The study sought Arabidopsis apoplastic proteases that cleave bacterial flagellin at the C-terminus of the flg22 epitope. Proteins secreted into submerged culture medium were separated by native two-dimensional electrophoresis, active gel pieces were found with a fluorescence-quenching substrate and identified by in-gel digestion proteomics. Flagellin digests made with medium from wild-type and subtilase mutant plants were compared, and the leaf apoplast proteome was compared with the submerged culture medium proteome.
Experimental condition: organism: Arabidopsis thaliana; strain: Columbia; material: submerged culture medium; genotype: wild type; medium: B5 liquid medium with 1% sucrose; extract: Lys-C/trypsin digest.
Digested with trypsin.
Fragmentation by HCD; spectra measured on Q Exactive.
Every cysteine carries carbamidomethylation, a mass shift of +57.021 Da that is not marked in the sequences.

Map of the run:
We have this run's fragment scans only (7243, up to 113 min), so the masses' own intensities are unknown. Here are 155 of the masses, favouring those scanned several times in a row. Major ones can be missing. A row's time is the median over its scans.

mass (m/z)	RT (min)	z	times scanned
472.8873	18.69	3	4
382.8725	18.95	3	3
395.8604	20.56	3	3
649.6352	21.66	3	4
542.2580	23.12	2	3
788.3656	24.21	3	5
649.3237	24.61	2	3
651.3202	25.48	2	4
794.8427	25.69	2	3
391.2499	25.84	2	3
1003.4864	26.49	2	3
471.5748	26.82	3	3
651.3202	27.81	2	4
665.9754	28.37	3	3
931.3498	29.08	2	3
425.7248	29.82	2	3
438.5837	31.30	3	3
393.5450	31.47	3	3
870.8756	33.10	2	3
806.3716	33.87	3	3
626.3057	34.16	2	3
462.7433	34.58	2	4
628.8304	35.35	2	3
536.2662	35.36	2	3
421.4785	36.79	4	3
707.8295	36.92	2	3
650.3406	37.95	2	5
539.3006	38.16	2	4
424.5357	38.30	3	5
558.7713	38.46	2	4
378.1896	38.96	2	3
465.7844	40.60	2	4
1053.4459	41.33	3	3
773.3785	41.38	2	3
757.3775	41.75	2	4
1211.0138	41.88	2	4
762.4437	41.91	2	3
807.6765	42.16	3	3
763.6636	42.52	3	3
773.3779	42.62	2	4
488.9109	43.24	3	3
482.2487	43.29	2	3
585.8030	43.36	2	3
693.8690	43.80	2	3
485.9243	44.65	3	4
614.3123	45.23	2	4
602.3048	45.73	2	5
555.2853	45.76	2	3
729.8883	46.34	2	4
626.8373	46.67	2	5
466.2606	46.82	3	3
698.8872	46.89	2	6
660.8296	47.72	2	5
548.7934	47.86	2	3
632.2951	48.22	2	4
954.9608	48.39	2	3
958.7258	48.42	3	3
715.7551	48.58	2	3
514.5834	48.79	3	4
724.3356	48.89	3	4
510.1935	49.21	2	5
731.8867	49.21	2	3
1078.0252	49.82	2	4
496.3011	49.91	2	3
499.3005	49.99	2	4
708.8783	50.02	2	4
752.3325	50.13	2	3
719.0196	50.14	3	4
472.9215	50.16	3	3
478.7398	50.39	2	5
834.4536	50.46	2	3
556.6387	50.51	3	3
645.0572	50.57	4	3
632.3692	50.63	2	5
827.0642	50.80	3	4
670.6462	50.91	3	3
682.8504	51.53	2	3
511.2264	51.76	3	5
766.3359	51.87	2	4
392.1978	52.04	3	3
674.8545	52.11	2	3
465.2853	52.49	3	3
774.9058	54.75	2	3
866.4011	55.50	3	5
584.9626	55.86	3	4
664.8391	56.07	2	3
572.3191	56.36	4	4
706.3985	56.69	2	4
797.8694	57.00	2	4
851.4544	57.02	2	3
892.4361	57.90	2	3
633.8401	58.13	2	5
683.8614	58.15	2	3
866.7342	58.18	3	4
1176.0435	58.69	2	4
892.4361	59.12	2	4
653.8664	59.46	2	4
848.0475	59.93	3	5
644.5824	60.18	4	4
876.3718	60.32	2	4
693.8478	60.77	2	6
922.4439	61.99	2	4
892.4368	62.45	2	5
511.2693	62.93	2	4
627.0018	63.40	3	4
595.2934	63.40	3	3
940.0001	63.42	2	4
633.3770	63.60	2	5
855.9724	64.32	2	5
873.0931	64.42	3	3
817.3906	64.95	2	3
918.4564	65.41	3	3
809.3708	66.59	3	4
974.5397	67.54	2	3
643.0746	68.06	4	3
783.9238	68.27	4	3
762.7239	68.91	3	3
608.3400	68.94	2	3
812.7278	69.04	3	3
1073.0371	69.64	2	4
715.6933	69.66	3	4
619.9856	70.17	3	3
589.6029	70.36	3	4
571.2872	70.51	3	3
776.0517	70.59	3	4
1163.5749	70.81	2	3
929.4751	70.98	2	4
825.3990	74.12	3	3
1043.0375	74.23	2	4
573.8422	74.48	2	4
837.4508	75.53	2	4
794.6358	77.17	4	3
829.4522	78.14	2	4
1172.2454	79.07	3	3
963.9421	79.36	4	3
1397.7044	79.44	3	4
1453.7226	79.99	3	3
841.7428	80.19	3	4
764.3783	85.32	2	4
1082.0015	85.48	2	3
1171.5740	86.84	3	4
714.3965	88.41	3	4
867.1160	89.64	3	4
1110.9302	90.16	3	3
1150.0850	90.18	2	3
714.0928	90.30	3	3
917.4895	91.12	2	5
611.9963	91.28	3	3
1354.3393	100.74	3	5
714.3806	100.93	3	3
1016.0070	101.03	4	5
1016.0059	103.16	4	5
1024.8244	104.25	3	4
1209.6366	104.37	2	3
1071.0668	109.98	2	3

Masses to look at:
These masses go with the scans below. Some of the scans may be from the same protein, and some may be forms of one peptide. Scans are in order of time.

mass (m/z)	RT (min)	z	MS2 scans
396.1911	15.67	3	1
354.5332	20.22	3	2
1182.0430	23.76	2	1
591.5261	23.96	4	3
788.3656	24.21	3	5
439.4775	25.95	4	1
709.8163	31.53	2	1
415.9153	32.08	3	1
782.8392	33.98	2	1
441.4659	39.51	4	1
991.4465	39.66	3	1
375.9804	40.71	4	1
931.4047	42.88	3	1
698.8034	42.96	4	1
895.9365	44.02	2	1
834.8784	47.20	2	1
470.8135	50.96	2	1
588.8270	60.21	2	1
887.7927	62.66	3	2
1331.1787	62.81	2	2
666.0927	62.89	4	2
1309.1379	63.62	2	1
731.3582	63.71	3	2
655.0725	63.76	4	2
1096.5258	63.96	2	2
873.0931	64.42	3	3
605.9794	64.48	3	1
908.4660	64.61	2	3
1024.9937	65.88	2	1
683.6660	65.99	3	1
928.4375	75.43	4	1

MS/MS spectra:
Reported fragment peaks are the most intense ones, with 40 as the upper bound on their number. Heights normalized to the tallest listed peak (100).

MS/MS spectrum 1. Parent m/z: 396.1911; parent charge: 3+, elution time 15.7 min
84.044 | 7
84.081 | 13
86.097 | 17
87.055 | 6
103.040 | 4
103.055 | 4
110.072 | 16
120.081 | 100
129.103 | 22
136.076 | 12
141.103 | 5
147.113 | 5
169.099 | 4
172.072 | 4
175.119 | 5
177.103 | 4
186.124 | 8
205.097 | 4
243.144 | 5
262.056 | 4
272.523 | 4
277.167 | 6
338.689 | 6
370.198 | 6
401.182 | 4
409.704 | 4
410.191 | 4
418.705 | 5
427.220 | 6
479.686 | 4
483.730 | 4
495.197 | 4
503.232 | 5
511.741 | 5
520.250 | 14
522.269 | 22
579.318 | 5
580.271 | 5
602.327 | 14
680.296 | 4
Proposed peptide: FGENHGEQLR - 0.99
Assigned peaks: y(1)+ (175.12), y(5)+ (602.33), y(6)++ (370.20), y(7)++ (427.22), y(9)++ (520.25), b(2)+ (205.10), y(7)-NH3++ (418.71), y(9)-NH3++ (511.74), a(2)+ (177.10), imm. E-H2O (84.04), imm. L/I (86.10), imm. N (87.06), imm. H (110.07), imm. F (120.08)

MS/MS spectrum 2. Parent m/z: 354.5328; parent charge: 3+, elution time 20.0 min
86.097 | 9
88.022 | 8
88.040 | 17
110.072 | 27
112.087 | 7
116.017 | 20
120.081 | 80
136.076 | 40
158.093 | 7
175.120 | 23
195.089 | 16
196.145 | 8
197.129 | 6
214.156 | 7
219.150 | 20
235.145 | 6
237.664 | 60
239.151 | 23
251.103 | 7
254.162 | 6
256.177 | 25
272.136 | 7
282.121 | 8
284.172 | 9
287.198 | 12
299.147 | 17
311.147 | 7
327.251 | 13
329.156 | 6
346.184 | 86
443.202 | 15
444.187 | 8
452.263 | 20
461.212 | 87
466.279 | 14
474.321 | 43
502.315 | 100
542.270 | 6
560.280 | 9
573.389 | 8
Proposed peptide: VRVFVDGNR - 0.99
Assigned peaks: y(1)+ (175.12), y(3)+ (346.18), y(4)+ (461.21), y(5)+ (560.28), b(2)+ (256.18), b(4)+ (502.32), y(1)-NH3+ (158.09), y(2)-NH3+ (272.14), y(3)-NH3+ (329.16), y(4)-H2O+ (443.20), y(4)-NH3+ (444.19), y(5)-H2O+ (542.27), b(2)-NH3+ (239.15), a(3)+ (327.25), a(4)+ (474.32), imm. D (88.04), imm. R-NH3 (112.09), imm. F (120.08)

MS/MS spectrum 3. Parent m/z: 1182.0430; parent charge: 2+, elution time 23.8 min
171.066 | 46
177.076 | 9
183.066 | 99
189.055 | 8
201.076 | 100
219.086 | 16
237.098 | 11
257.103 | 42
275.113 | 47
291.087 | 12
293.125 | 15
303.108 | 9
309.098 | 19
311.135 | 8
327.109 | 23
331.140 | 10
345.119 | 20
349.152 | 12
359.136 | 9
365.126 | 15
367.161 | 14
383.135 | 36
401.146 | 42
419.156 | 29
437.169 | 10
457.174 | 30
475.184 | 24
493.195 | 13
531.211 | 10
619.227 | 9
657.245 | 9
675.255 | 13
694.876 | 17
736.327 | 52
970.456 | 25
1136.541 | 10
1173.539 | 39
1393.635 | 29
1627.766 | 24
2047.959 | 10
Proposed peptide: CRPAVTGNNPPPPGPDCCAVAR - 0.60
Assigned peaks: y(6)+ (736.33), y(13)+ (1393.64), b(9)+ (970.46), b(16)+ (1627.77), precursor-NH3++ (1173.54)

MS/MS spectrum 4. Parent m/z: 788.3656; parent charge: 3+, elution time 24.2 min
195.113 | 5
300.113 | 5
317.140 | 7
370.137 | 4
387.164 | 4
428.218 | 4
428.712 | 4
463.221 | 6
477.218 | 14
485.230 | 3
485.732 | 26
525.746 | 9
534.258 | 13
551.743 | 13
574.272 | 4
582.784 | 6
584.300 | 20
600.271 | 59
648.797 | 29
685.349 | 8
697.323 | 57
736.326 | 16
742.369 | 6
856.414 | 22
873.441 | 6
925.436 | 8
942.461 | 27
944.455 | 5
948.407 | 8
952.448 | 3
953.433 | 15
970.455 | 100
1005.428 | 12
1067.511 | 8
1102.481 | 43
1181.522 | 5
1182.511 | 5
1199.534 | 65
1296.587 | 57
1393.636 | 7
Proposed peptide: CRPAVTGNNPPPPGPDCCAVAR - 0.99
Assigned peaks: y(6)+ (736.33), y(8)+ (948.41), y(9)+ (1005.43), y(10)+ (1102.48), y(10)++ (551.74), y(11)+ (1199.53), y(11)++ (600.27), y(12)+ (1296.59), y(12)++ (648.80), y(13)+ (1393.64), y(13)++ (697.32), b(2)+ (317.14), b(4)+ (485.23), b(5)+ (584.30), b(6)+ (685.35), b(7)+ (742.37), b(8)+ (856.41), b(8)++ (428.71), b(9)+ (970.46), b(9)++ (485.73), b(10)+ (1067.51), b(10)++ (534.26), b(11)++ (582.78), y(11)-H2O+ (1181.52), y(11)-NH3+ (1182.51), b(2)-NH3+ (300.11), b(9)-H2O+ (952.45), b(9)-NH3+ (953.43), b(9)-NH3++ (477.22), b(10)-NH3++ (525.75), b(11)-NH3++ (574.27), a(9)+ (942.46), internal PP (195.11), internal TGNN (387.16)

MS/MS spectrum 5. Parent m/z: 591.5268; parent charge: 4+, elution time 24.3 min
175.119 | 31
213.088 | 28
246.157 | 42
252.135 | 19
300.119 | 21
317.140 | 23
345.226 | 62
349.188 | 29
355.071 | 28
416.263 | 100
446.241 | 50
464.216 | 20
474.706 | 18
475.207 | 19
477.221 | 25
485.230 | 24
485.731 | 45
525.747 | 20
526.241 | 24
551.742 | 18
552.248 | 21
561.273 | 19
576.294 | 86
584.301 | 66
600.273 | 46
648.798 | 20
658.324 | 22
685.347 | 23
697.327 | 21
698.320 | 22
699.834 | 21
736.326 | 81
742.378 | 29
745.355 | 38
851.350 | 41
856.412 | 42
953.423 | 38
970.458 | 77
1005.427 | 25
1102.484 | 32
Same neutral mass as scan 4, in a different charge state and at about the same time. Recurring here: scan 4's b(9)++, y(6)+, y(9)+, y(10)+, y(10)++, y(11)++, y(12)++ and y(13)++.
Proposed peptide: CRPAVTGNNPPPPGPDCCAVAR - 0.99
Assigned peaks: y(1)+ (175.12), y(2)+ (246.16), y(3)+ (345.23), y(4)+ (416.26), y(5)+ (576.29), y(6)+ (736.33), y(7)+ (851.35), y(8)++ (474.71), y(9)+ (1005.43), y(10)+ (1102.48), y(10)++ (551.74), y(11)++ (600.27), y(12)++ (648.80), y(13)++ (697.33), b(2)+ (317.14), b(4)+ (485.23), b(5)+ (584.30), b(6)+ (685.35), b(7)+ (742.38), b(8)+ (856.41), b(9)+ (970.46), b(9)++ (485.73), b(9)-NH3+ (953.42), b(9)-NH3++ (477.22), b(10)-NH3++ (525.75), b(14)-NH3++ (699.83), internal PD (213.09), internal PPG (252.14), internal PPPG (349.19), internal PPPPG (446.24), internal PPGPD (464.22), y(8)++ isotope (475.21), y(10)++ isotope (552.25)

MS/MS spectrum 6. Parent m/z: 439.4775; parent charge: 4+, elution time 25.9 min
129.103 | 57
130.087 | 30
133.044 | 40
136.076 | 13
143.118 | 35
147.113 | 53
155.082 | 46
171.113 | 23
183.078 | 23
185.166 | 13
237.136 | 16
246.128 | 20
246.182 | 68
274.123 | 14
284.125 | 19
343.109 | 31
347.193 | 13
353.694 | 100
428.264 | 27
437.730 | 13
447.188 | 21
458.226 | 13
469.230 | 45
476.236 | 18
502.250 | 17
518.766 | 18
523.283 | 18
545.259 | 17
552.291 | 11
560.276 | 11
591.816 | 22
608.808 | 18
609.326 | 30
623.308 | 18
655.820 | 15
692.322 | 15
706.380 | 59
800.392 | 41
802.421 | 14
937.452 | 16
Proposed peptide: VSSLM[+15.9949]KGVQVSFEAEK - 0.90
Assigned peaks: y(1)+ (147.11), y(3)+ (347.19), y(4)+ (476.24), y(5)+ (623.31), y(8)+ (937.45), y(8)++ (469.23), y(9)++ (518.77), b(10)++ (523.28), y(1)-H2O+ (129.10), y(1)-NH3+ (130.09), y(4)-H2O+ (458.23), y(6)-H2O+ (692.32)

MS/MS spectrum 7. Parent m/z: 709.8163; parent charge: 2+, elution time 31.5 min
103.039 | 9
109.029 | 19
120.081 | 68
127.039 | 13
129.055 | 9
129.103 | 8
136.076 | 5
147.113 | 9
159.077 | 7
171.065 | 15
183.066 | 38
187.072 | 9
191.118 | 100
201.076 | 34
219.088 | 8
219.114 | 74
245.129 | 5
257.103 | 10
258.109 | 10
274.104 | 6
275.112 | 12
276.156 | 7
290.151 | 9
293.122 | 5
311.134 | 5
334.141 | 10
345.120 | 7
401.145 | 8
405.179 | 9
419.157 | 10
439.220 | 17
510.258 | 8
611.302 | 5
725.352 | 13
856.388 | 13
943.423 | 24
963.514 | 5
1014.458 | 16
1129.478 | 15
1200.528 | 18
Proposed peptide: AFADASMNTAYEK - 0.99
Assigned peaks: y(1)+ (147.11), y(2)+ (276.16), y(3)+ (439.22), y(4)+ (510.26), y(5)+ (611.30), y(6)+ (725.35), y(7)+ (856.39), y(8)+ (943.42), y(9)+ (1014.46), y(10)+ (1129.48), y(11)+ (1200.53), b(2)+ (219.11), b(3)+ (290.15), b(4)+ (405.18), y(1)-H2O+ (129.10), a(2)+ (191.12), internal AS (159.08), internal AD (187.07), internal ADA (258.11), internal DAS (274.10), internal FAD (334.14), imm. F (120.08), imm. Y (136.08)

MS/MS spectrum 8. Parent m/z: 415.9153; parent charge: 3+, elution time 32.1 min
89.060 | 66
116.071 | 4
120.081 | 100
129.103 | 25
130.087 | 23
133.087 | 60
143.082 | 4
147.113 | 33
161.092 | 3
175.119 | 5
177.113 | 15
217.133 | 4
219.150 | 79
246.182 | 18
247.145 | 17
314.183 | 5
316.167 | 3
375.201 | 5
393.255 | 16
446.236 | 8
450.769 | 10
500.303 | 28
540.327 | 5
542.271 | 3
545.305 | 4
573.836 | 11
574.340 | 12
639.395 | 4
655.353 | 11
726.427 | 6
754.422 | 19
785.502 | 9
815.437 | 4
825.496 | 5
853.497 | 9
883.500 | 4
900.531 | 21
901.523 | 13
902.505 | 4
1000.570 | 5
Proposed peptide: VFVDGNRIVVK - 0.99
Assigned peaks: y(1)+ (147.11), y(2)+ (246.18), y(7)+ (785.50), y(7)++ (393.26), y(8)+ (900.53), y(8)++ (450.77), y(9)++ (500.30), y(10)++ (573.84), b(2)+ (247.15), b(9)+ (1000.57), y(1)-H2O+ (129.10), y(1)-NH3+ (130.09), y(8)-NH3+ (883.50), a(2)+ (219.15), imm. F (120.08), y(10)++ isotope (574.34)

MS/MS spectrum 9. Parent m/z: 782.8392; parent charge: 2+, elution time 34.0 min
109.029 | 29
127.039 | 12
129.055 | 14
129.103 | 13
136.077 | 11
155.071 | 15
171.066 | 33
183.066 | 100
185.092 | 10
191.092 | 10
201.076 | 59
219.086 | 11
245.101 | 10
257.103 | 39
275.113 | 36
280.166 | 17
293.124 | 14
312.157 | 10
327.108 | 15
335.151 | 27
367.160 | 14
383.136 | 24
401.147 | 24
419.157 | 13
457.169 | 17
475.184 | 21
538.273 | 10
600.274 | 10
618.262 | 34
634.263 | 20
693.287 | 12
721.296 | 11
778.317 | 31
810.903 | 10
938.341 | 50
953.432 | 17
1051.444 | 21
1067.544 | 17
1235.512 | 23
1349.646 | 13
Proposed peptide: ESLPSICGSPSDCR - 0.99
Assigned peaks: y(2)+ (335.15), y(5)+ (634.26), y(6)+ (721.30), y(7)+ (778.32), y(8)+ (938.34), y(9)+ (1051.44), y(11)+ (1235.51), y(11)++ (618.26), b(3)-H2O+ (312.16)

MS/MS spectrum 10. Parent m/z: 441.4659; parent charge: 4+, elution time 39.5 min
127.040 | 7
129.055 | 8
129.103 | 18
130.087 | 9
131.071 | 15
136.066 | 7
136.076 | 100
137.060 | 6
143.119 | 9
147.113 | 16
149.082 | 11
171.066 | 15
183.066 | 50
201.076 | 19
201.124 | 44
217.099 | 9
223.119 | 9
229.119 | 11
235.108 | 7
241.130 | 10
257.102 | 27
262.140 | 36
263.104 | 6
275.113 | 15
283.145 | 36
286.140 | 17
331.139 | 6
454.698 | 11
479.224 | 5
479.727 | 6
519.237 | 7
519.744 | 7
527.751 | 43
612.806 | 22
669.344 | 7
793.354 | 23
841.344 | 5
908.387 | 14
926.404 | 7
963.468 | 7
Proposed peptide: YFDLGLPHRDATDDK - 0.90
Assigned peaks: y(1)+ (147.11), y(2)+ (262.14), y(8)++ (479.22), y(9)++ (527.75), y(11)++ (612.81), y(12)++ (669.34), y(1)-H2O+ (129.10), y(1)-NH3+ (130.09), y(9)-NH3++ (519.24), a(2)+ (283.15), internal DL-CO (201.12), internal DL (229.12), internal FD-CO (235.11), internal FD (263.10), internal DLG (286.14), imm. Y (136.08), y(8)++ isotope (479.73), y(9)-NH3++ isotope (519.74)

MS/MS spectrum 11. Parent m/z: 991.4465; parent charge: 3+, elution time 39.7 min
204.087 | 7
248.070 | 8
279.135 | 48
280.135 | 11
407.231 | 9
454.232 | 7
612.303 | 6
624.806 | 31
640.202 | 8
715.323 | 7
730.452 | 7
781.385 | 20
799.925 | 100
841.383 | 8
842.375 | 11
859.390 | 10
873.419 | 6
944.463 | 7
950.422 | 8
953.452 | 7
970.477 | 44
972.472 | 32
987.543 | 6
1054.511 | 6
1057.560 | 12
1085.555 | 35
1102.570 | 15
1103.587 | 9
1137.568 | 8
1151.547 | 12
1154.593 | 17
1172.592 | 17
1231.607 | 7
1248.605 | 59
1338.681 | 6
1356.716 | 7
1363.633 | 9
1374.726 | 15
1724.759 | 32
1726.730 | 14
Proposed peptide: VRCNNGGTIISCNYDPPGNYANQKPY - 0.90
Assigned peaks: y(2)+ (279.14), y(3)+ (407.23), y(10)+ (1151.55), y(11)+ (1248.61), y(11)++ (624.81), y(12)+ (1363.63), b(8)+ (859.39), b(9)+ (972.47), b(10)+ (1085.56), b(11)+ (1172.59), b(15)+ (1724.76), b(8)-H2O+ (841.38), b(13)-NH3++ (715.32), a(10)+ (1057.56), internal SC (248.07)

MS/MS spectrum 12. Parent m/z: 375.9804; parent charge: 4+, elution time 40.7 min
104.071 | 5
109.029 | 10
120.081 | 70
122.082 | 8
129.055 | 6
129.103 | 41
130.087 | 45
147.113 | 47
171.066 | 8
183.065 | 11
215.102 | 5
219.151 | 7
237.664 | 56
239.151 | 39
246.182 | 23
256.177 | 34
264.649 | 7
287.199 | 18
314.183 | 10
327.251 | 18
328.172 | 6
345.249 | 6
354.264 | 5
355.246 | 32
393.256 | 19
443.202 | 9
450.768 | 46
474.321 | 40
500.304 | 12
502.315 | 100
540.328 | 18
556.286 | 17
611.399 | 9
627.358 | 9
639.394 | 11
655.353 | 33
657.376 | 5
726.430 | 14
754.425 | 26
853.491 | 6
Compared with scan 8, this peptide measures about 255.17 Da heavier. Recurring here: that scan's y(1)+, y(2)+, y(7)++, y(8)++ and y(9)++. Shifted by that mass: scan 8's b(2)+ to 502.32 (b(4)+ here).
Proposed peptide: VRVFVDGNRIVVK - 0.99
Assigned peaks: y(1)+ (147.11), y(2)+ (246.18), y(3)+ (345.25), y(7)++ (393.26), y(8)++ (450.77), y(9)++ (500.30), b(2)+ (256.18), b(3)+ (355.25), b(4)+ (502.32), y(1)-H2O+ (129.10), y(1)-NH3+ (130.09), b(2)-NH3+ (239.15), a(3)+ (327.25), a(4)+ (474.32), internal VD (215.10), internal GNR (328.17), internal DGNR (443.20), imm. F (120.08)

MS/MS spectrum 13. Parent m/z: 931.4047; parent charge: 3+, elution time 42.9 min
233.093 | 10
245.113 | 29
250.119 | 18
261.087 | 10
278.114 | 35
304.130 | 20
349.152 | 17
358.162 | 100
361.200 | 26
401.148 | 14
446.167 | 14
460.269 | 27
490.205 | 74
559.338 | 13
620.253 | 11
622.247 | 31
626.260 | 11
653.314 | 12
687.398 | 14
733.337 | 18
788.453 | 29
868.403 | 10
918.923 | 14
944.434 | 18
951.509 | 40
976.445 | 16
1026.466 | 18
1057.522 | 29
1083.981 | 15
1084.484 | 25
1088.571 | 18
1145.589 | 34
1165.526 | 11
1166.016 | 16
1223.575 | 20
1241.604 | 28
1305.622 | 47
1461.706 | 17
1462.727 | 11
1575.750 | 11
Proposed peptide: ANYNYDTNTCNGVCGHYTQVVWR - 0.99
Assigned peaks: y(2)+ (361.20), y(3)+ (460.27), y(4)+ (559.34), y(5)+ (687.40), y(6)+ (788.45), y(7)+ (951.51), y(8)+ (1088.57), y(9)+ (1145.59), y(10)+ (1305.62), y(10)++ (653.31), y(12)+ (1461.71), y(13)+ (1575.75), y(14)++ (868.40), y(15)++ (918.92), y(17)++ (1026.47), y(18)++ (1083.98), y(19)++ (1165.53), b(3)+ (349.15), b(5)+ (626.26), b(4)-NH3+ (446.17), internal NY-CO (250.12), internal NY (278.11), y(18)++ isotope (1084.48)

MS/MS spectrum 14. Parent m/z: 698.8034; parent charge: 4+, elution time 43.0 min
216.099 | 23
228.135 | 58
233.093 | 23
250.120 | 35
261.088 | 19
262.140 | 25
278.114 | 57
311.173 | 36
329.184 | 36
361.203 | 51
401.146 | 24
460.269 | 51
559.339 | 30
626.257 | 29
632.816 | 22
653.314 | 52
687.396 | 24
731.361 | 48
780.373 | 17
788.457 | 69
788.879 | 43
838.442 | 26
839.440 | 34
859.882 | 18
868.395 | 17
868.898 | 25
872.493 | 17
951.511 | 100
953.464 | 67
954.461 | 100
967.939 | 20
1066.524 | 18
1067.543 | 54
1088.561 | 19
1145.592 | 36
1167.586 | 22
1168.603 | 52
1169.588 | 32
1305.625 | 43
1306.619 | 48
The same neutral mass as scan 13, at another charge and at about the same time. Recurring here: scan 13's y(4)+, y(5)+, y(7)+, y(8)+, y(9)+, y(10)+, y(10)++ and y(14)++.
Proposed peptide: ANYNYDTNTCNGVCGHYTQVVWR - 0.99
Assigned peaks: y(2)+ (361.20), y(3)+ (460.27), y(4)+ (559.34), y(5)+ (687.40), y(7)+ (951.51), y(8)+ (1088.56), y(9)+ (1145.59), y(10)+ (1305.63), y(10)++ (653.31), y(12)++ (731.36), y(14)++ (868.40), b(5)+ (626.26), y(14)-NH3++ (859.88), internal TQV-H2O (311.17), internal TQV (329.18), y(14)++ isotope (868.90), y(10)+ isotope (1306.62)

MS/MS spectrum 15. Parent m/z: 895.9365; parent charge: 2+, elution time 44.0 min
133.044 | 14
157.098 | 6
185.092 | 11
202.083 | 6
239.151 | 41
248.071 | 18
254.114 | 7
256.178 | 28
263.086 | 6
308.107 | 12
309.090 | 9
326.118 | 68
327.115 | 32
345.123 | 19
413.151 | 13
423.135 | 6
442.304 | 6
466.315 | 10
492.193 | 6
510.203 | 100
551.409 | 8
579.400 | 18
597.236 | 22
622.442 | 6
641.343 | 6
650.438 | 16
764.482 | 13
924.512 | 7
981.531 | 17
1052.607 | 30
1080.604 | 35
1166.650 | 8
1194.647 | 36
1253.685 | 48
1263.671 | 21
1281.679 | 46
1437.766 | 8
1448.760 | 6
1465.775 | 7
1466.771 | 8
Proposed peptide: VRPLLANCGVNSPSCF - 0.99
Assigned peaks: y(2)+ (326.12), y(3)+ (413.15), y(4)+ (510.20), y(5)+ (597.24), b(2)+ (256.18), b(4)+ (466.32), b(5)+ (579.40), b(6)+ (650.44), b(7)+ (764.48), b(8)+ (924.51), b(9)+ (981.53), b(10)+ (1080.60), b(11)+ (1194.65), b(12)+ (1281.68), b(12)++ (641.34), b(14)+ (1465.78), y(2)-H2O+ (308.11), y(4)-H2O+ (492.19), b(2)-NH3+ (239.15), b(12)-H2O+ (1263.67), a(6)+ (622.44), a(10)+ (1052.61), a(11)+ (1166.65), a(12)+ (1253.69), a(14)+ (1437.77), internal GV (157.10), internal SP (185.09), internal NS (202.08), internal SC (248.07), internal PSC-H2O (327.12), internal PSC (345.12), imm. C(cam) (133.04), b(14)+ isotope (1466.77)

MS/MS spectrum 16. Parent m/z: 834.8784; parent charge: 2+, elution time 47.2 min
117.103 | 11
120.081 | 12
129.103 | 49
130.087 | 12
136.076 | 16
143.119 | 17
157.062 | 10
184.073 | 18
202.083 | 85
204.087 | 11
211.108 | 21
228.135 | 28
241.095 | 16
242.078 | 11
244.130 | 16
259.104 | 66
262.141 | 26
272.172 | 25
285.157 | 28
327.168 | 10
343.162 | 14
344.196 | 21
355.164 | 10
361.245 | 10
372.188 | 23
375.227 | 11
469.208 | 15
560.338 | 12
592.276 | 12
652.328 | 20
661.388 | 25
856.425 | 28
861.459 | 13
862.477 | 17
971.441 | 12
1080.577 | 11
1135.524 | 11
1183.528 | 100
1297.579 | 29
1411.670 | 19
Proposed peptide: NSGINPDDGFYNLDK - 0.99
Assigned peaks: y(2)+ (262.14), y(3)+ (375.23), y(5)+ (652.33), y(7)+ (856.43), y(8)+ (971.44), y(10)+ (1183.53), y(10)++ (592.28), y(11)+ (1297.58), b(2)+ (202.08), b(3)+ (259.10), b(4)+ (372.19), y(1)-H2O+ (129.10), y(1)-NH3+ (130.09), y(2)-H2O+ (244.13), b(2)-H2O+ (184.07), b(3)-H2O+ (241.10), b(3)-NH3+ (242.08), b(4)-NH3+ (355.16), b(5)-NH3+ (469.21), a(4)+ (344.20), internal IN (228.14), internal GIN (285.16), internal NLD (343.16), imm. F (120.08), imm. Y (136.08)

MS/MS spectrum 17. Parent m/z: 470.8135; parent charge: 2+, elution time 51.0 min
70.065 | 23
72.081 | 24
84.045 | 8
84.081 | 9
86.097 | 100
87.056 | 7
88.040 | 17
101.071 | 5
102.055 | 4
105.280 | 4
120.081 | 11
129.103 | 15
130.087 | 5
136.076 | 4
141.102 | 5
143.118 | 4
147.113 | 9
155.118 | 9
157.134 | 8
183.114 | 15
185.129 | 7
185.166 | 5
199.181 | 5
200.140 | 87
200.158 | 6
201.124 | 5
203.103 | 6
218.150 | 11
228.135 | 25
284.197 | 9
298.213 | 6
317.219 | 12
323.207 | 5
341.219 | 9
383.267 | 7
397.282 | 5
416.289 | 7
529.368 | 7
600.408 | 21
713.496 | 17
Proposed peptide: NLLAIVVAK - 0.99
Assigned peaks: y(1)+ (147.11), y(2)+ (218.15), y(3)+ (317.22), y(4)+ (416.29), y(5)+ (529.37), y(6)+ (600.41), y(7)+ (713.50), b(2)+ (228.14), b(3)+ (341.22), y(1)-H2O+ (129.10), y(1)-NH3+ (130.09), y(2)-NH3+ (201.12), b(3)-H2O+ (323.21), a(1)+ (87.06), a(2)+ (200.14), internal LA-CO (157.13), internal LA (185.13), internal AIV (284.20), internal LLA (298.21), internal AIVV (383.27), internal LAIV (397.28), imm. V (72.08), imm. K-NH3 (84.08), imm. L/I (86.10)

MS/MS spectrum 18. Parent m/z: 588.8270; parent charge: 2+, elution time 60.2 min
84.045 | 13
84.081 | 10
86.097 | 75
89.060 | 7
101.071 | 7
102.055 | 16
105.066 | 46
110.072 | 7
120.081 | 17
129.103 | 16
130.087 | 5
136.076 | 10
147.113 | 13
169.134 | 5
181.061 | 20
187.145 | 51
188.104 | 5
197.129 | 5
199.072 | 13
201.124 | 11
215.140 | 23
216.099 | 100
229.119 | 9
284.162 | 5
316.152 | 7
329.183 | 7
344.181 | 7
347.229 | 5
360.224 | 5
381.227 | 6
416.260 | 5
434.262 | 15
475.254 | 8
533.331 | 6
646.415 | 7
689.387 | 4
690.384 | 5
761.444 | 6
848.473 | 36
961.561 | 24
Proposed peptide: SQISDLVSSLK - 0.99
Assigned peaks: y(1)+ (147.11), y(3)+ (347.23), y(4)+ (434.26), y(5)+ (533.33), y(6)+ (646.42), y(7)+ (761.44), y(7)++ (381.23), y(8)+ (848.47), y(9)+ (961.56), b(2)+ (216.10), b(3)+ (329.18), y(1)-H2O+ (129.10), y(1)-NH3+ (130.09), b(2)-NH3+ (199.07), a(2)+ (188.10), internal IS (201.12), internal DL (229.12), internal ISD (316.15), imm. Q-NH3 (84.05), imm. K-NH3 (84.08), imm. L/I (86.10), imm. Q (101.07)

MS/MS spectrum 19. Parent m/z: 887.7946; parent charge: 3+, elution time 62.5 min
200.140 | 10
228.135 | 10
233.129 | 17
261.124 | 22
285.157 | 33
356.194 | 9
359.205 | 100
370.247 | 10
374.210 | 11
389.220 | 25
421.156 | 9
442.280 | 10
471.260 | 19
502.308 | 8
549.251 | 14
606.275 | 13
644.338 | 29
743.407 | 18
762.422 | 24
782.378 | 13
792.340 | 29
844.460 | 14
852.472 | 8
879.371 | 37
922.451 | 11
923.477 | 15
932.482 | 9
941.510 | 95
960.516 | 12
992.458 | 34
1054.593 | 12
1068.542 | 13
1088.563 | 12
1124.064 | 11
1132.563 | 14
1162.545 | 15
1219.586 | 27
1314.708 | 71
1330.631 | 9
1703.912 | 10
Proposed peptide: VANLQCLCPYKPYLPTVGIDPSR - 0.90
Assigned peaks: y(3)+ (359.21), y(6)+ (644.34), y(7)+ (743.41), y(8)+ (844.46), y(9)+ (941.51), y(9)++ (471.26), y(10)+ (1054.59), y(12)+ (1314.71), y(18)++ (1068.54), y(19)++ (1132.56), b(3)+ (285.16), y(19)-NH3++ (1124.06), b(11)-NH3+ (1330.63), internal NL-CO (200.14), internal NL (228.14), internal PY-CO (233.13), internal PY (261.12), internal NLQ (356.19), internal PYL (374.21), internal PYK (389.22), internal CPY (421.16), internal PYKPYL (762.42)
Probable second peptide in the scan: GVNPDEAVAYGAAVQGGILSGEGGDETK (3+), giving y(5)+ (549.25), y(6)+ (606.28), y(8)+ (792.34), y(9)+ (879.37), y(10)+ (992.46), y(13)+ (1219.59)

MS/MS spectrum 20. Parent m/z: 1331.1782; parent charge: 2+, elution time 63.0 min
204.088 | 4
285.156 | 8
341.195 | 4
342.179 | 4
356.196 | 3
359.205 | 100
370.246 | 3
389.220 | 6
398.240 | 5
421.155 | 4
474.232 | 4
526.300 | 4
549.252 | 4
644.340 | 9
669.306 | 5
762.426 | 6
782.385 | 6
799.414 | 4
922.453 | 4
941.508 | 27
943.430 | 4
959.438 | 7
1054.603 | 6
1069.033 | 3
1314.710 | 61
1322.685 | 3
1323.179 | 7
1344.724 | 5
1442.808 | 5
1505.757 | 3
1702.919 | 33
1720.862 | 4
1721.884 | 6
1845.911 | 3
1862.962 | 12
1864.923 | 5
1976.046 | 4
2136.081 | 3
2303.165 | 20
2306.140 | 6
Same neutral mass as scan 19, in a different charge state and at about the same time. The peaks in common include scan 19's b(3)+, y(3)+, y(6)+, y(9)+, y(10)+ and y(12)+.
Proposed peptide: VANLQCLCPYKPYLPTVGIDPSR - 0.99
Assigned peaks: y(3)+ (359.21), y(4)+ (474.23), y(6)+ (644.34), y(9)+ (941.51), y(10)+ (1054.60), y(12)+ (1314.71), y(13)+ (1442.81), y(15)+ (1702.92), y(16)+ (1862.96), y(17)+ (1976.05), y(18)+ (2136.08), b(3)+ (285.16), b(4)+ (398.24), b(5)+ (526.30), b(7)+ (799.41), b(8)+ (959.44), b(14)+ (1720.86), b(20)+ (2303.17), y(3)-H2O+ (341.20), y(3)-NH3+ (342.18), y(16)-NH3+ (1845.91), b(6)-NH3+ (669.31), b(7)-NH3+ (782.39), a(4)+ (370.25), precursor-NH3++ (1322.69), internal NLQ (356.20), internal PYK (389.22), internal CPY (421.16), internal CPYK (549.25), internal PYKPYL (762.43), precursor-NH3++ isotope (1323.18)

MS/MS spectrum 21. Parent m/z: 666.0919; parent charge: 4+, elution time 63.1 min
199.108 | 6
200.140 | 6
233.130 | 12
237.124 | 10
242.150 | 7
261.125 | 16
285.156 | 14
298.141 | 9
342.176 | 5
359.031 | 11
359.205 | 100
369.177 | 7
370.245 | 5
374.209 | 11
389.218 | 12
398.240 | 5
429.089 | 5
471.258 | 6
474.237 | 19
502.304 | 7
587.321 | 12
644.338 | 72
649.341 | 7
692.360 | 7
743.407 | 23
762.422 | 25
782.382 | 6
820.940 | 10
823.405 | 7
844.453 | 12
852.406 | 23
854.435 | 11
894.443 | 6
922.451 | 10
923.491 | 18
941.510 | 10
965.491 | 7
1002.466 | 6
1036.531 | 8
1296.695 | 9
The same neutral mass as scan 20, in a different charge state and at about the same time. The peaks in common include that scan's b(3)+, b(4)+, y(3)+, y(4)+, y(6)+ and y(9)+.
Proposed peptide: VANLQCLCPYKPYLPTVGIDPSR - 0.90
Assigned peaks: y(3)+ (359.21), y(4)+ (474.24), y(5)+ (587.32), y(6)+ (644.34), y(7)+ (743.41), y(8)+ (844.45), y(9)+ (941.51), y(9)++ (471.26), b(3)+ (285.16), b(4)+ (398.24), y(3)-NH3+ (342.18), y(9)-H2O+ (923.49), y(12)-H2O+ (1296.70), y(12)-NH3++ (649.34), b(7)-NH3+ (782.38), a(4)+ (370.25), internal PT (199.11), internal PY-CO (233.13), internal LQ (242.15), internal PY (261.13), internal PYL (374.21), internal PYK (389.22), internal KPYL (502.30), internal PYKPYL (762.42)

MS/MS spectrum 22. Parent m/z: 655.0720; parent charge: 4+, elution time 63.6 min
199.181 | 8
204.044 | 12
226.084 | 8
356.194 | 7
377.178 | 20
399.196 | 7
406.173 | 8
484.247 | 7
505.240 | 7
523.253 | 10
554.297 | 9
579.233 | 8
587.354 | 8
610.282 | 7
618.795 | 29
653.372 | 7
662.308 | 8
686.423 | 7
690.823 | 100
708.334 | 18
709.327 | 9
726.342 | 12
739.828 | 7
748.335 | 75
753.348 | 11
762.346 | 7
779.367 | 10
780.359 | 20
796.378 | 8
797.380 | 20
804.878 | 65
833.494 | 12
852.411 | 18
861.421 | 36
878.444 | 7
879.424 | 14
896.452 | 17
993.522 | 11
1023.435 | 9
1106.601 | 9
Proposed peptide: ENPTVNAAVILDGSPVTADFRCDR - 0.90
Assigned peaks: y(5)+ (753.35), y(5)++ (377.18), y(10)++ (618.80), y(11)++ (662.31), y(12)++ (690.82), y(13)++ (748.34), y(14)++ (804.88), y(15)++ (861.42), b(7)+ (726.34), b(8)+ (797.38), b(9)+ (896.45), y(8)-NH3+ (1023.44), y(10)-NH3++ (610.28), y(13)-NH3++ (739.83), y(15)-H2O++ (852.41), b(2)-H2O+ (226.08), b(5)-H2O+ (523.25), b(7)-H2O+ (708.33), b(8)-H2O+ (779.37), b(8)-NH3+ (780.36), b(9)-H2O+ (878.44), b(9)-NH3+ (879.42), internal VNAA (356.19), internal PTVNAA (554.30), internal DFRC (579.23)

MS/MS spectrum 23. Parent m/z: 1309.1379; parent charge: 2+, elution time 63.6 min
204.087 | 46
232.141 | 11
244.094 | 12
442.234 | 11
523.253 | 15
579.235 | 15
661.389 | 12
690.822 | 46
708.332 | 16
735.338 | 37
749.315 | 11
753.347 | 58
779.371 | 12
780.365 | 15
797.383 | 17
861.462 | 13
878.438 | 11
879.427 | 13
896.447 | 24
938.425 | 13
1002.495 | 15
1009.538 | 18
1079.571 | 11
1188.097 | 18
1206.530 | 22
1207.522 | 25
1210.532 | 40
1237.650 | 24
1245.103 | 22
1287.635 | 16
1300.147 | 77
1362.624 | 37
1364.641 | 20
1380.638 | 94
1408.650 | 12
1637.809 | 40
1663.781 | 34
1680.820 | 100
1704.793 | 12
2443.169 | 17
The same neutral mass as scan 22, in a different charge state and at about the same time. Shared peaks include scan 22's b(8)+, b(9)+, y(5)+ and y(12)++.
Proposed peptide: ENPTVNAAVILDGSPVTADFRCDR - 0.90
Assigned peaks: y(5)+ (753.35), y(12)+ (1380.64), y(12)++ (690.82), b(2)+ (244.09), b(8)+ (797.38), b(9)+ (896.45), b(10)+ (1009.54), b(12)+ (1237.65), b(23)+ (2443.17), y(5)-H2O+ (735.34), y(12)-H2O+ (1362.62), y(15)-NH3+ (1704.79), b(5)-H2O+ (523.25), b(7)-H2O+ (708.33), b(8)-H2O+ (779.37), b(9)-H2O+ (878.44), b(9)-NH3+ (879.43), precursor-H2O++ (1300.15), internal DFRC (579.24)

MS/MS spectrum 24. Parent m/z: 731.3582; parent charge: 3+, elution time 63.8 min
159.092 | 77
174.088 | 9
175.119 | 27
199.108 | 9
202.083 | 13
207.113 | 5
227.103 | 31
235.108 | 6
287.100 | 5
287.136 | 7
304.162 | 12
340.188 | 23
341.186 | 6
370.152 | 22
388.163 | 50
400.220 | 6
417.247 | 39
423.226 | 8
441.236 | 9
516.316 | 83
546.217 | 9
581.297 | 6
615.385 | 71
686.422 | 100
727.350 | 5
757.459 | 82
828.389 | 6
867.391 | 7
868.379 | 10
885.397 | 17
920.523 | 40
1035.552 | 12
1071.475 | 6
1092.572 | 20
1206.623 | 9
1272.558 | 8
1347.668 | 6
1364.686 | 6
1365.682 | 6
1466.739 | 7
Proposed peptide: NSWPELTGTNGDYAAVVIER - 0.99
Assigned peaks: y(1)+ (175.12), y(2)+ (304.16), y(3)+ (417.25), y(4)+ (516.32), y(5)+ (615.39), y(6)+ (686.42), y(7)+ (757.46), y(8)+ (920.52), y(9)+ (1035.55), y(10)+ (1092.57), y(11)+ (1206.62), y(13)+ (1364.69), b(2)+ (202.08), b(3)+ (388.16), b(6)+ (727.35), b(7)+ (828.39), b(12)+ (1272.56), y(2)-NH3+ (287.14), y(3)-NH3+ (400.22), y(13)-NH3+ (1347.67), b(3)-H2O+ (370.15), b(8)-NH3+ (868.38), a(2)+ (174.09), internal PE-CO (199.11), internal YA-CO (207.11), internal PE (227.10), internal YA (235.11), internal NGD (287.10), internal PEL (340.19), internal PELT (441.24), imm. W (159.09), y(13)+ isotope (1365.68)

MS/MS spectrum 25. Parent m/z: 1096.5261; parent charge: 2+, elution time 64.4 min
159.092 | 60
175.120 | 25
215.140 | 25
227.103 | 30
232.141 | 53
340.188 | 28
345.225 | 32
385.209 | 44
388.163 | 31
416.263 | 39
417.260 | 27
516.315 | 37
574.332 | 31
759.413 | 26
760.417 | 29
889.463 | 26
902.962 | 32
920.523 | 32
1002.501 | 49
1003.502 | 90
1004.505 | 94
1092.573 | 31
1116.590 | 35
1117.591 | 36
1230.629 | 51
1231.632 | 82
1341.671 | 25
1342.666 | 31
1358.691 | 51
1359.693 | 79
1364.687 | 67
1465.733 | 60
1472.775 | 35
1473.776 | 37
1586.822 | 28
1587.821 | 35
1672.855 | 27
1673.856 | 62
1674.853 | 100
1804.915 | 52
Same neutral mass as scan 24, at another charge. Shared peaks include that scan's b(3)+, y(1)+, y(4)+, y(8)+, y(10)+ and y(13)+.
Proposed peptide: NSWPELTGTNGDYAAVVIER - 0.90
Assigned peaks: y(1)+ (175.12), y(4)+ (516.32), y(8)+ (920.52), y(10)+ (1092.57), y(13)+ (1364.69), y(14)+ (1465.73), y(17)+ (1804.92), y(17)++ (902.96), b(3)+ (388.16), internal PEL (340.19), imm. W (159.09)

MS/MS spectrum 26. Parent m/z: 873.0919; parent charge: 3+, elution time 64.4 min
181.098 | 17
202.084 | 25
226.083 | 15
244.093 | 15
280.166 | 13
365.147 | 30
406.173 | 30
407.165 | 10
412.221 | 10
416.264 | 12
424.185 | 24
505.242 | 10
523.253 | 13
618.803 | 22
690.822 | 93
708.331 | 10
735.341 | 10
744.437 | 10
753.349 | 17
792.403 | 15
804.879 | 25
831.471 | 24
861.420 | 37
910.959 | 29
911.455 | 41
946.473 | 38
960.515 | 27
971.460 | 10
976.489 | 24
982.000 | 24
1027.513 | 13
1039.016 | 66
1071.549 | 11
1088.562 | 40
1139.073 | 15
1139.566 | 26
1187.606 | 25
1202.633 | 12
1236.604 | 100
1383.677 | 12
The same neutral mass as scan 22, at another charge. Recurring here: that scan's y(5)+, y(10)++, y(12)++, y(14)++ and y(15)++.
Proposed peptide: ENPTVNAAVILDGSPVTADFRCDR - 0.99
Assigned peaks: y(5)+ (753.35), y(10)++ (618.80), y(12)++ (690.82), y(14)++ (804.88), y(15)++ (861.42), y(16)++ (910.96), y(17)++ (946.47), y(18)++ (982.00), y(19)++ (1039.02), y(20)++ (1088.56), y(21)++ (1139.07), y(22)++ (1187.61), b(2)+ (244.09), y(5)-H2O+ (735.34), b(2)-H2O+ (226.08), b(4)-H2O+ (424.19), b(5)-H2O+ (523.25), b(7)-H2O+ (708.33), internal NPTV (412.22), y(16)++ isotope (911.46), y(21)++ isotope (1139.57)

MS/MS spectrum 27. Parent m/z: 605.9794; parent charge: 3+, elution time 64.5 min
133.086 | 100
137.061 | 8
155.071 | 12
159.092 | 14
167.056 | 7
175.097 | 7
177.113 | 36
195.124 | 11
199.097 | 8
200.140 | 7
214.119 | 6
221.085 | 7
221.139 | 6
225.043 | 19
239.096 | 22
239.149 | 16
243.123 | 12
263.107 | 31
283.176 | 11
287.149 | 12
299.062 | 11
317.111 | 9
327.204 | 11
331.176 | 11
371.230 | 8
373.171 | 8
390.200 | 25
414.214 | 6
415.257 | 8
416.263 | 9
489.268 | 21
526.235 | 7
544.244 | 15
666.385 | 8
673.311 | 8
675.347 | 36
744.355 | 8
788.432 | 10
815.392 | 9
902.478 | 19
Proposed peptide: SGGDLSGVAAVNLWVNEK - 0.99
Assigned peaks: y(3)+ (390.20), y(4)+ (489.27), y(5)+ (675.35), y(6)+ (788.43), y(7)+ (902.48), b(4)+ (317.11), b(8)+ (673.31), b(9)+ (744.36), b(10)+ (815.39), y(3)-NH3+ (373.17), internal VNL (327.20), internal NLW (414.21), imm. W (159.09)

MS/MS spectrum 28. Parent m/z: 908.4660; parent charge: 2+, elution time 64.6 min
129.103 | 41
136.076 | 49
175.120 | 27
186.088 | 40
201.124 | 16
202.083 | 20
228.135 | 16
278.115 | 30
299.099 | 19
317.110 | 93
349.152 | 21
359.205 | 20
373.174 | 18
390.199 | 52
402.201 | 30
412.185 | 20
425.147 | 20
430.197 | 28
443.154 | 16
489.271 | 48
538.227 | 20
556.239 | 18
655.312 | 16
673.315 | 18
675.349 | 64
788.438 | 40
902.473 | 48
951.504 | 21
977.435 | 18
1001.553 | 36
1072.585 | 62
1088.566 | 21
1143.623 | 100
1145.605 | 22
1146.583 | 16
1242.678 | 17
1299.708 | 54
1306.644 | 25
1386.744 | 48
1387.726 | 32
The same neutral mass as scan 27, in a different charge state and at about the same time. The peaks in common include that scan's b(4)+, b(8)+, y(3)+, y(4)+, y(5)+, y(6)+ and y(7)+.
Proposed peptide: SGGDLSGVAAVNLWVNEK - 0.99
Assigned peaks: y(3)+ (390.20), y(4)+ (489.27), y(5)+ (675.35), y(6)+ (788.44), y(7)+ (902.47), y(8)+ (1001.55), y(9)+ (1072.59), y(10)+ (1143.62), y(11)+ (1242.68), y(12)+ (1299.71), y(13)+ (1386.74), b(3)+ (202.08), b(4)+ (317.11), b(5)+ (430.20), b(8)+ (673.32), y(1)-H2O+ (129.10), y(3)-NH3+ (373.17), b(4)-H2O+ (299.10), b(5)-H2O+ (412.19), b(7)-H2O+ (556.24), b(8)-H2O+ (655.31), a(5)+ (402.20), internal LS (201.12), internal NL (228.14)

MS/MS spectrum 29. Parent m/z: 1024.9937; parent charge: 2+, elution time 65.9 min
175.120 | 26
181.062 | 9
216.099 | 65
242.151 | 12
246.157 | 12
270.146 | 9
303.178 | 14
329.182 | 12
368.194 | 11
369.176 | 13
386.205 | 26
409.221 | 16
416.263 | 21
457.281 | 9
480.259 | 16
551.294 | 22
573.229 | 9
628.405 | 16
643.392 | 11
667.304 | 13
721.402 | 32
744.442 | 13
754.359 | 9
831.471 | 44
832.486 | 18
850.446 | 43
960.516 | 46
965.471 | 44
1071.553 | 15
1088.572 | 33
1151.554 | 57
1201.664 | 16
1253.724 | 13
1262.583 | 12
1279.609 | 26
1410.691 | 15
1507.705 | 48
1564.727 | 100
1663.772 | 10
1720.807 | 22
Proposed peptide: SQIGVGPMQWDEGLAAYAR - 0.99
Assigned peaks: y(1)+ (175.12), y(2)+ (246.16), y(3)+ (409.22), y(4)+ (480.26), y(5)+ (551.29), y(7)+ (721.40), y(8)+ (850.45), y(9)+ (965.47), y(10)+ (1151.55), y(11)+ (1279.61), y(13)+ (1507.71), y(13)++ (754.36), y(14)+ (1564.73), y(16)+ (1720.81), b(2)+ (216.10), b(3)+ (329.18), b(4)+ (386.21), y(11)-NH3+ (1262.58), b(4)-H2O+ (368.19), b(4)-NH3+ (369.18), internal QI (242.15)

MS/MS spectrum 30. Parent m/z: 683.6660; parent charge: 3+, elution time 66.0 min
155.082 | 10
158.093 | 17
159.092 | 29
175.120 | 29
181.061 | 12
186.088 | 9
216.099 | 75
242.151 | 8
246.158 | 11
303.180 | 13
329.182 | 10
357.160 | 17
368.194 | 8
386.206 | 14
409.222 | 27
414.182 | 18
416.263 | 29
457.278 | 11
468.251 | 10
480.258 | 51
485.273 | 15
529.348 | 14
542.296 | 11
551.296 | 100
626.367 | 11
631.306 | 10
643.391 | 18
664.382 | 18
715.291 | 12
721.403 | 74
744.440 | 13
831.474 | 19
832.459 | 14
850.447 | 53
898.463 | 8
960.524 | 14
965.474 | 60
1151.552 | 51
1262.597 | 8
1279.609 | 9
Same neutral mass as scan 29, in a different charge state and at about the same time. Recurring here: that scan's y(3)+, y(4)+, y(5)+, y(7)+, y(8)+, y(9)+, y(10)+ and y(11)+.
Proposed peptide: SQIGVGPMQWDEGLAAYAR - 0.99
Assigned peaks: y(1)+ (175.12), y(2)+ (246.16), y(3)+ (409.22), y(4)+ (480.26), y(5)+ (551.30), y(6)+ (664.38), y(7)+ (721.40), y(8)+ (850.45), y(9)+ (965.47), y(10)+ (1151.55), y(11)+ (1279.61), b(2)+ (216.10), b(3)+ (329.18), b(4)+ (386.21), b(5)+ (485.27), b(6)+ (542.30), y(1)-NH3+ (158.09), y(11)-H2O++ (631.31), b(4)-H2O+ (368.19), b(5)-NH3+ (468.25), a(5)+ (457.28), internal GP (155.08), internal QI (242.15), internal PMQ (357.16), internal GPMQ (414.18), imm. W (159.09)

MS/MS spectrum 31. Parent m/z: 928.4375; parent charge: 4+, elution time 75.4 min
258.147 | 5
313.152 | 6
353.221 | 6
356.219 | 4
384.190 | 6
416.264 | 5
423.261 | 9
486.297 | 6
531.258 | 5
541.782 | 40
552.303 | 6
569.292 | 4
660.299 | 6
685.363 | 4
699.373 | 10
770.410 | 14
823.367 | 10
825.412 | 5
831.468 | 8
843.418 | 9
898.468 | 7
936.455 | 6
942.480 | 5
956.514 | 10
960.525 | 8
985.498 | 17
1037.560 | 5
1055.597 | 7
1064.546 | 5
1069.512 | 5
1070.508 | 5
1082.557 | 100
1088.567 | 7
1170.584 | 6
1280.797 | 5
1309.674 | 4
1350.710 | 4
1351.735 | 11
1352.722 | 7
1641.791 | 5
Proposed peptide: GISLSEQQLVDCAGAFNNYGCNGGLPSQAFEYIK isolated at M+3 - 0.70; GISLSEQQLVDCAGAFNNYGCN[+0.9840]GGLPSQAFEYIK isolated at M+2 - 0.15
The extra dalton could be deamidation or an isotope peak.
Assigned peaks (best match): y(3)+ (423.26), y(4)+ (552.30), y(5)+ (699.37), y(6)+ (770.41), y(7)+ (898.47), y(8)+ (985.50), y(9)+ (1082.56), y(9)++ (541.78), y(12)+ (1309.67), b(3)+ (258.15), b(8)+ (843.42), b(9)+ (956.51), b(11)+ (1170.58), y(9)-H2O+ (1064.55), b(4)-H2O+ (353.22), b(6)-H2O+ (569.29), b(8)-H2O+ (825.41), b(10)-H2O+ (1037.56), internal PSQ (313.15), internal PSQA (384.19), internal PSQAF (531.26), internal PSQAFE (660.30)

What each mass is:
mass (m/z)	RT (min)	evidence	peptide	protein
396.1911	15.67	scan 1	FGENHGEQLR	At1g28580
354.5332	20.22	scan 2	VRVFVDGNR	Protease inhibitor (Q9ZV18)
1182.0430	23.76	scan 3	CRPAVTGNNPPPPGPDCCAVAR (uncertain)	ATLTP44, if the peptide is right
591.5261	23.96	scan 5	CRPAVTGNNPPPPGPDCCAVAR	ATLTP44
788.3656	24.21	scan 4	CRPAVTGNNPPPPGPDCCAVAR	ATLTP44
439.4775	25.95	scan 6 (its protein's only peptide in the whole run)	VSSLM[+15.9949]KGVQVSFEAEK	Putative plant transposon protein domain-containing protein (A0A1S3Z5F2) (rests on one peptide)
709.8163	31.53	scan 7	AFADASMNTAYEK	CICDH
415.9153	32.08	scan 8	VFVDGNRIVVK	Protease inhibitor (Q9ZV18)
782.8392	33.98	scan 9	ESLPSICGSPSDCR	At1g28580
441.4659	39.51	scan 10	YFDLGLPHRDATDDK	CICDH (or a close relative)
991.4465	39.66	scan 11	VRCNNGGTIISCNYDPPGNYANQKPY	PRB1
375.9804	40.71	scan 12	VRVFVDGNRIVVK	Protease inhibitor (Q9ZV18)
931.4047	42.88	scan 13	ANYNYDTNTCNGVCGHYTQVVWR	PRB1
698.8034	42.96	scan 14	ANYNYDTNTCNGVCGHYTQVVWR	PRB1
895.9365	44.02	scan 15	VRPLLANCGVNSPSCF	ATLTP44
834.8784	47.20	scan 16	NSGINPDDGFYNLDK	F7A19.32 protein (Q9XI64)
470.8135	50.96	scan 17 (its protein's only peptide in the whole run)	NLLAIVVAK	FOX1 (rests on one peptide)
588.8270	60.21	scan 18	SQISDLVSSLK	F7A19.32 protein (Q9XI64)
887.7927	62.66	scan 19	VANLQCLCPYKPYLPTVGIDPSR	ATLTP44
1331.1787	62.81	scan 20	VANLQCLCPYKPYLPTVGIDPSR	ATLTP44
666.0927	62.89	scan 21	VANLQCLCPYKPYLPTVGIDPSR	ATLTP44
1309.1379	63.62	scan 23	ENPTVNAAVILDGSPVTADFRCDR	Protease inhibitor (Q9ZV18)
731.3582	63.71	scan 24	NSWPELTGTNGDYAAVVIER	Protease inhibitor (Q9ZV18)
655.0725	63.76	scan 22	ENPTVNAAVILDGSPVTADFRCDR	Protease inhibitor (Q9ZV18)
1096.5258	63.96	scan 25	NSWPELTGTNGDYAAVVIER	Protease inhibitor (Q9ZV18)
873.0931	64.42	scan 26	ENPTVNAAVILDGSPVTADFRCDR	Protease inhibitor (Q9ZV18)
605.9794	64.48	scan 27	SGGDLSGVAAVNLWVNEK	PRB1
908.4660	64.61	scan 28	SGGDLSGVAAVNLWVNEK	PRB1
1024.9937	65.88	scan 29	SQIGVGPMQWDEGLAAYAR	PRB1
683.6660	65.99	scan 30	SQIGVGPMQWDEGLAAYAR	PRB1
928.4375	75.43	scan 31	GISLSEQQLVDCAGAFNNYGCNGGLPSQAFEYIK isolated at M+3 (uncertain)	ALEU

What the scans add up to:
- Scans 1 and 9: 2 peptides of GDSL esterase/lipase At1g28580 (At1g28580, Q9FXJ2, Arabidopsis thaliana). These scans cover residues 152-165 and 261-270 of its 390 residues.
- Scans 2, 8, 12, 22, 23, 24, 25 and 26: 5 peptides of Protease inhibitor (At2g38870, Q9ZV18, Arabidopsis thaliana). These scans cover residues 9-65 of its 70 residues.
- Scans 4, 5, 15, 19, 20 and 21: 3 peptides of Bifunctional inhibitor/lipid-transfer protein/seed storage 2S albumin superfamily protein (ATLTP44, Q9FJ65, Arabidopsis thaliana). These scans cover residues 44-104 of its 104 residues. Scan 3 may belong here too.
- Scans 7 and 10: 2 peptides of Cytosolic isocitrate dehydrogenase [NADP] (CICDH, Q9SRZ6, Arabidopsis thaliana). These scans cover residues 43-57 and 191-203 of its 410 residues. 1 of the peptides could also come from a close relative.
- Scans 11, 13, 14, 27, 28, 29 and 30: 4 peptides of Pathogenesis-related protein 1 (PRB1, Q9ZNS4, Arabidopsis thaliana). These scans cover residues 42-60, 86-126 and 136-161 of its 161 residues.
- Scans 16 and 18: 2 peptides of F7A19.32 protein (At1g14220, Q9XI64, Arabidopsis thaliana). These scans cover residues 87-97 and 153-167 of its 228 residues.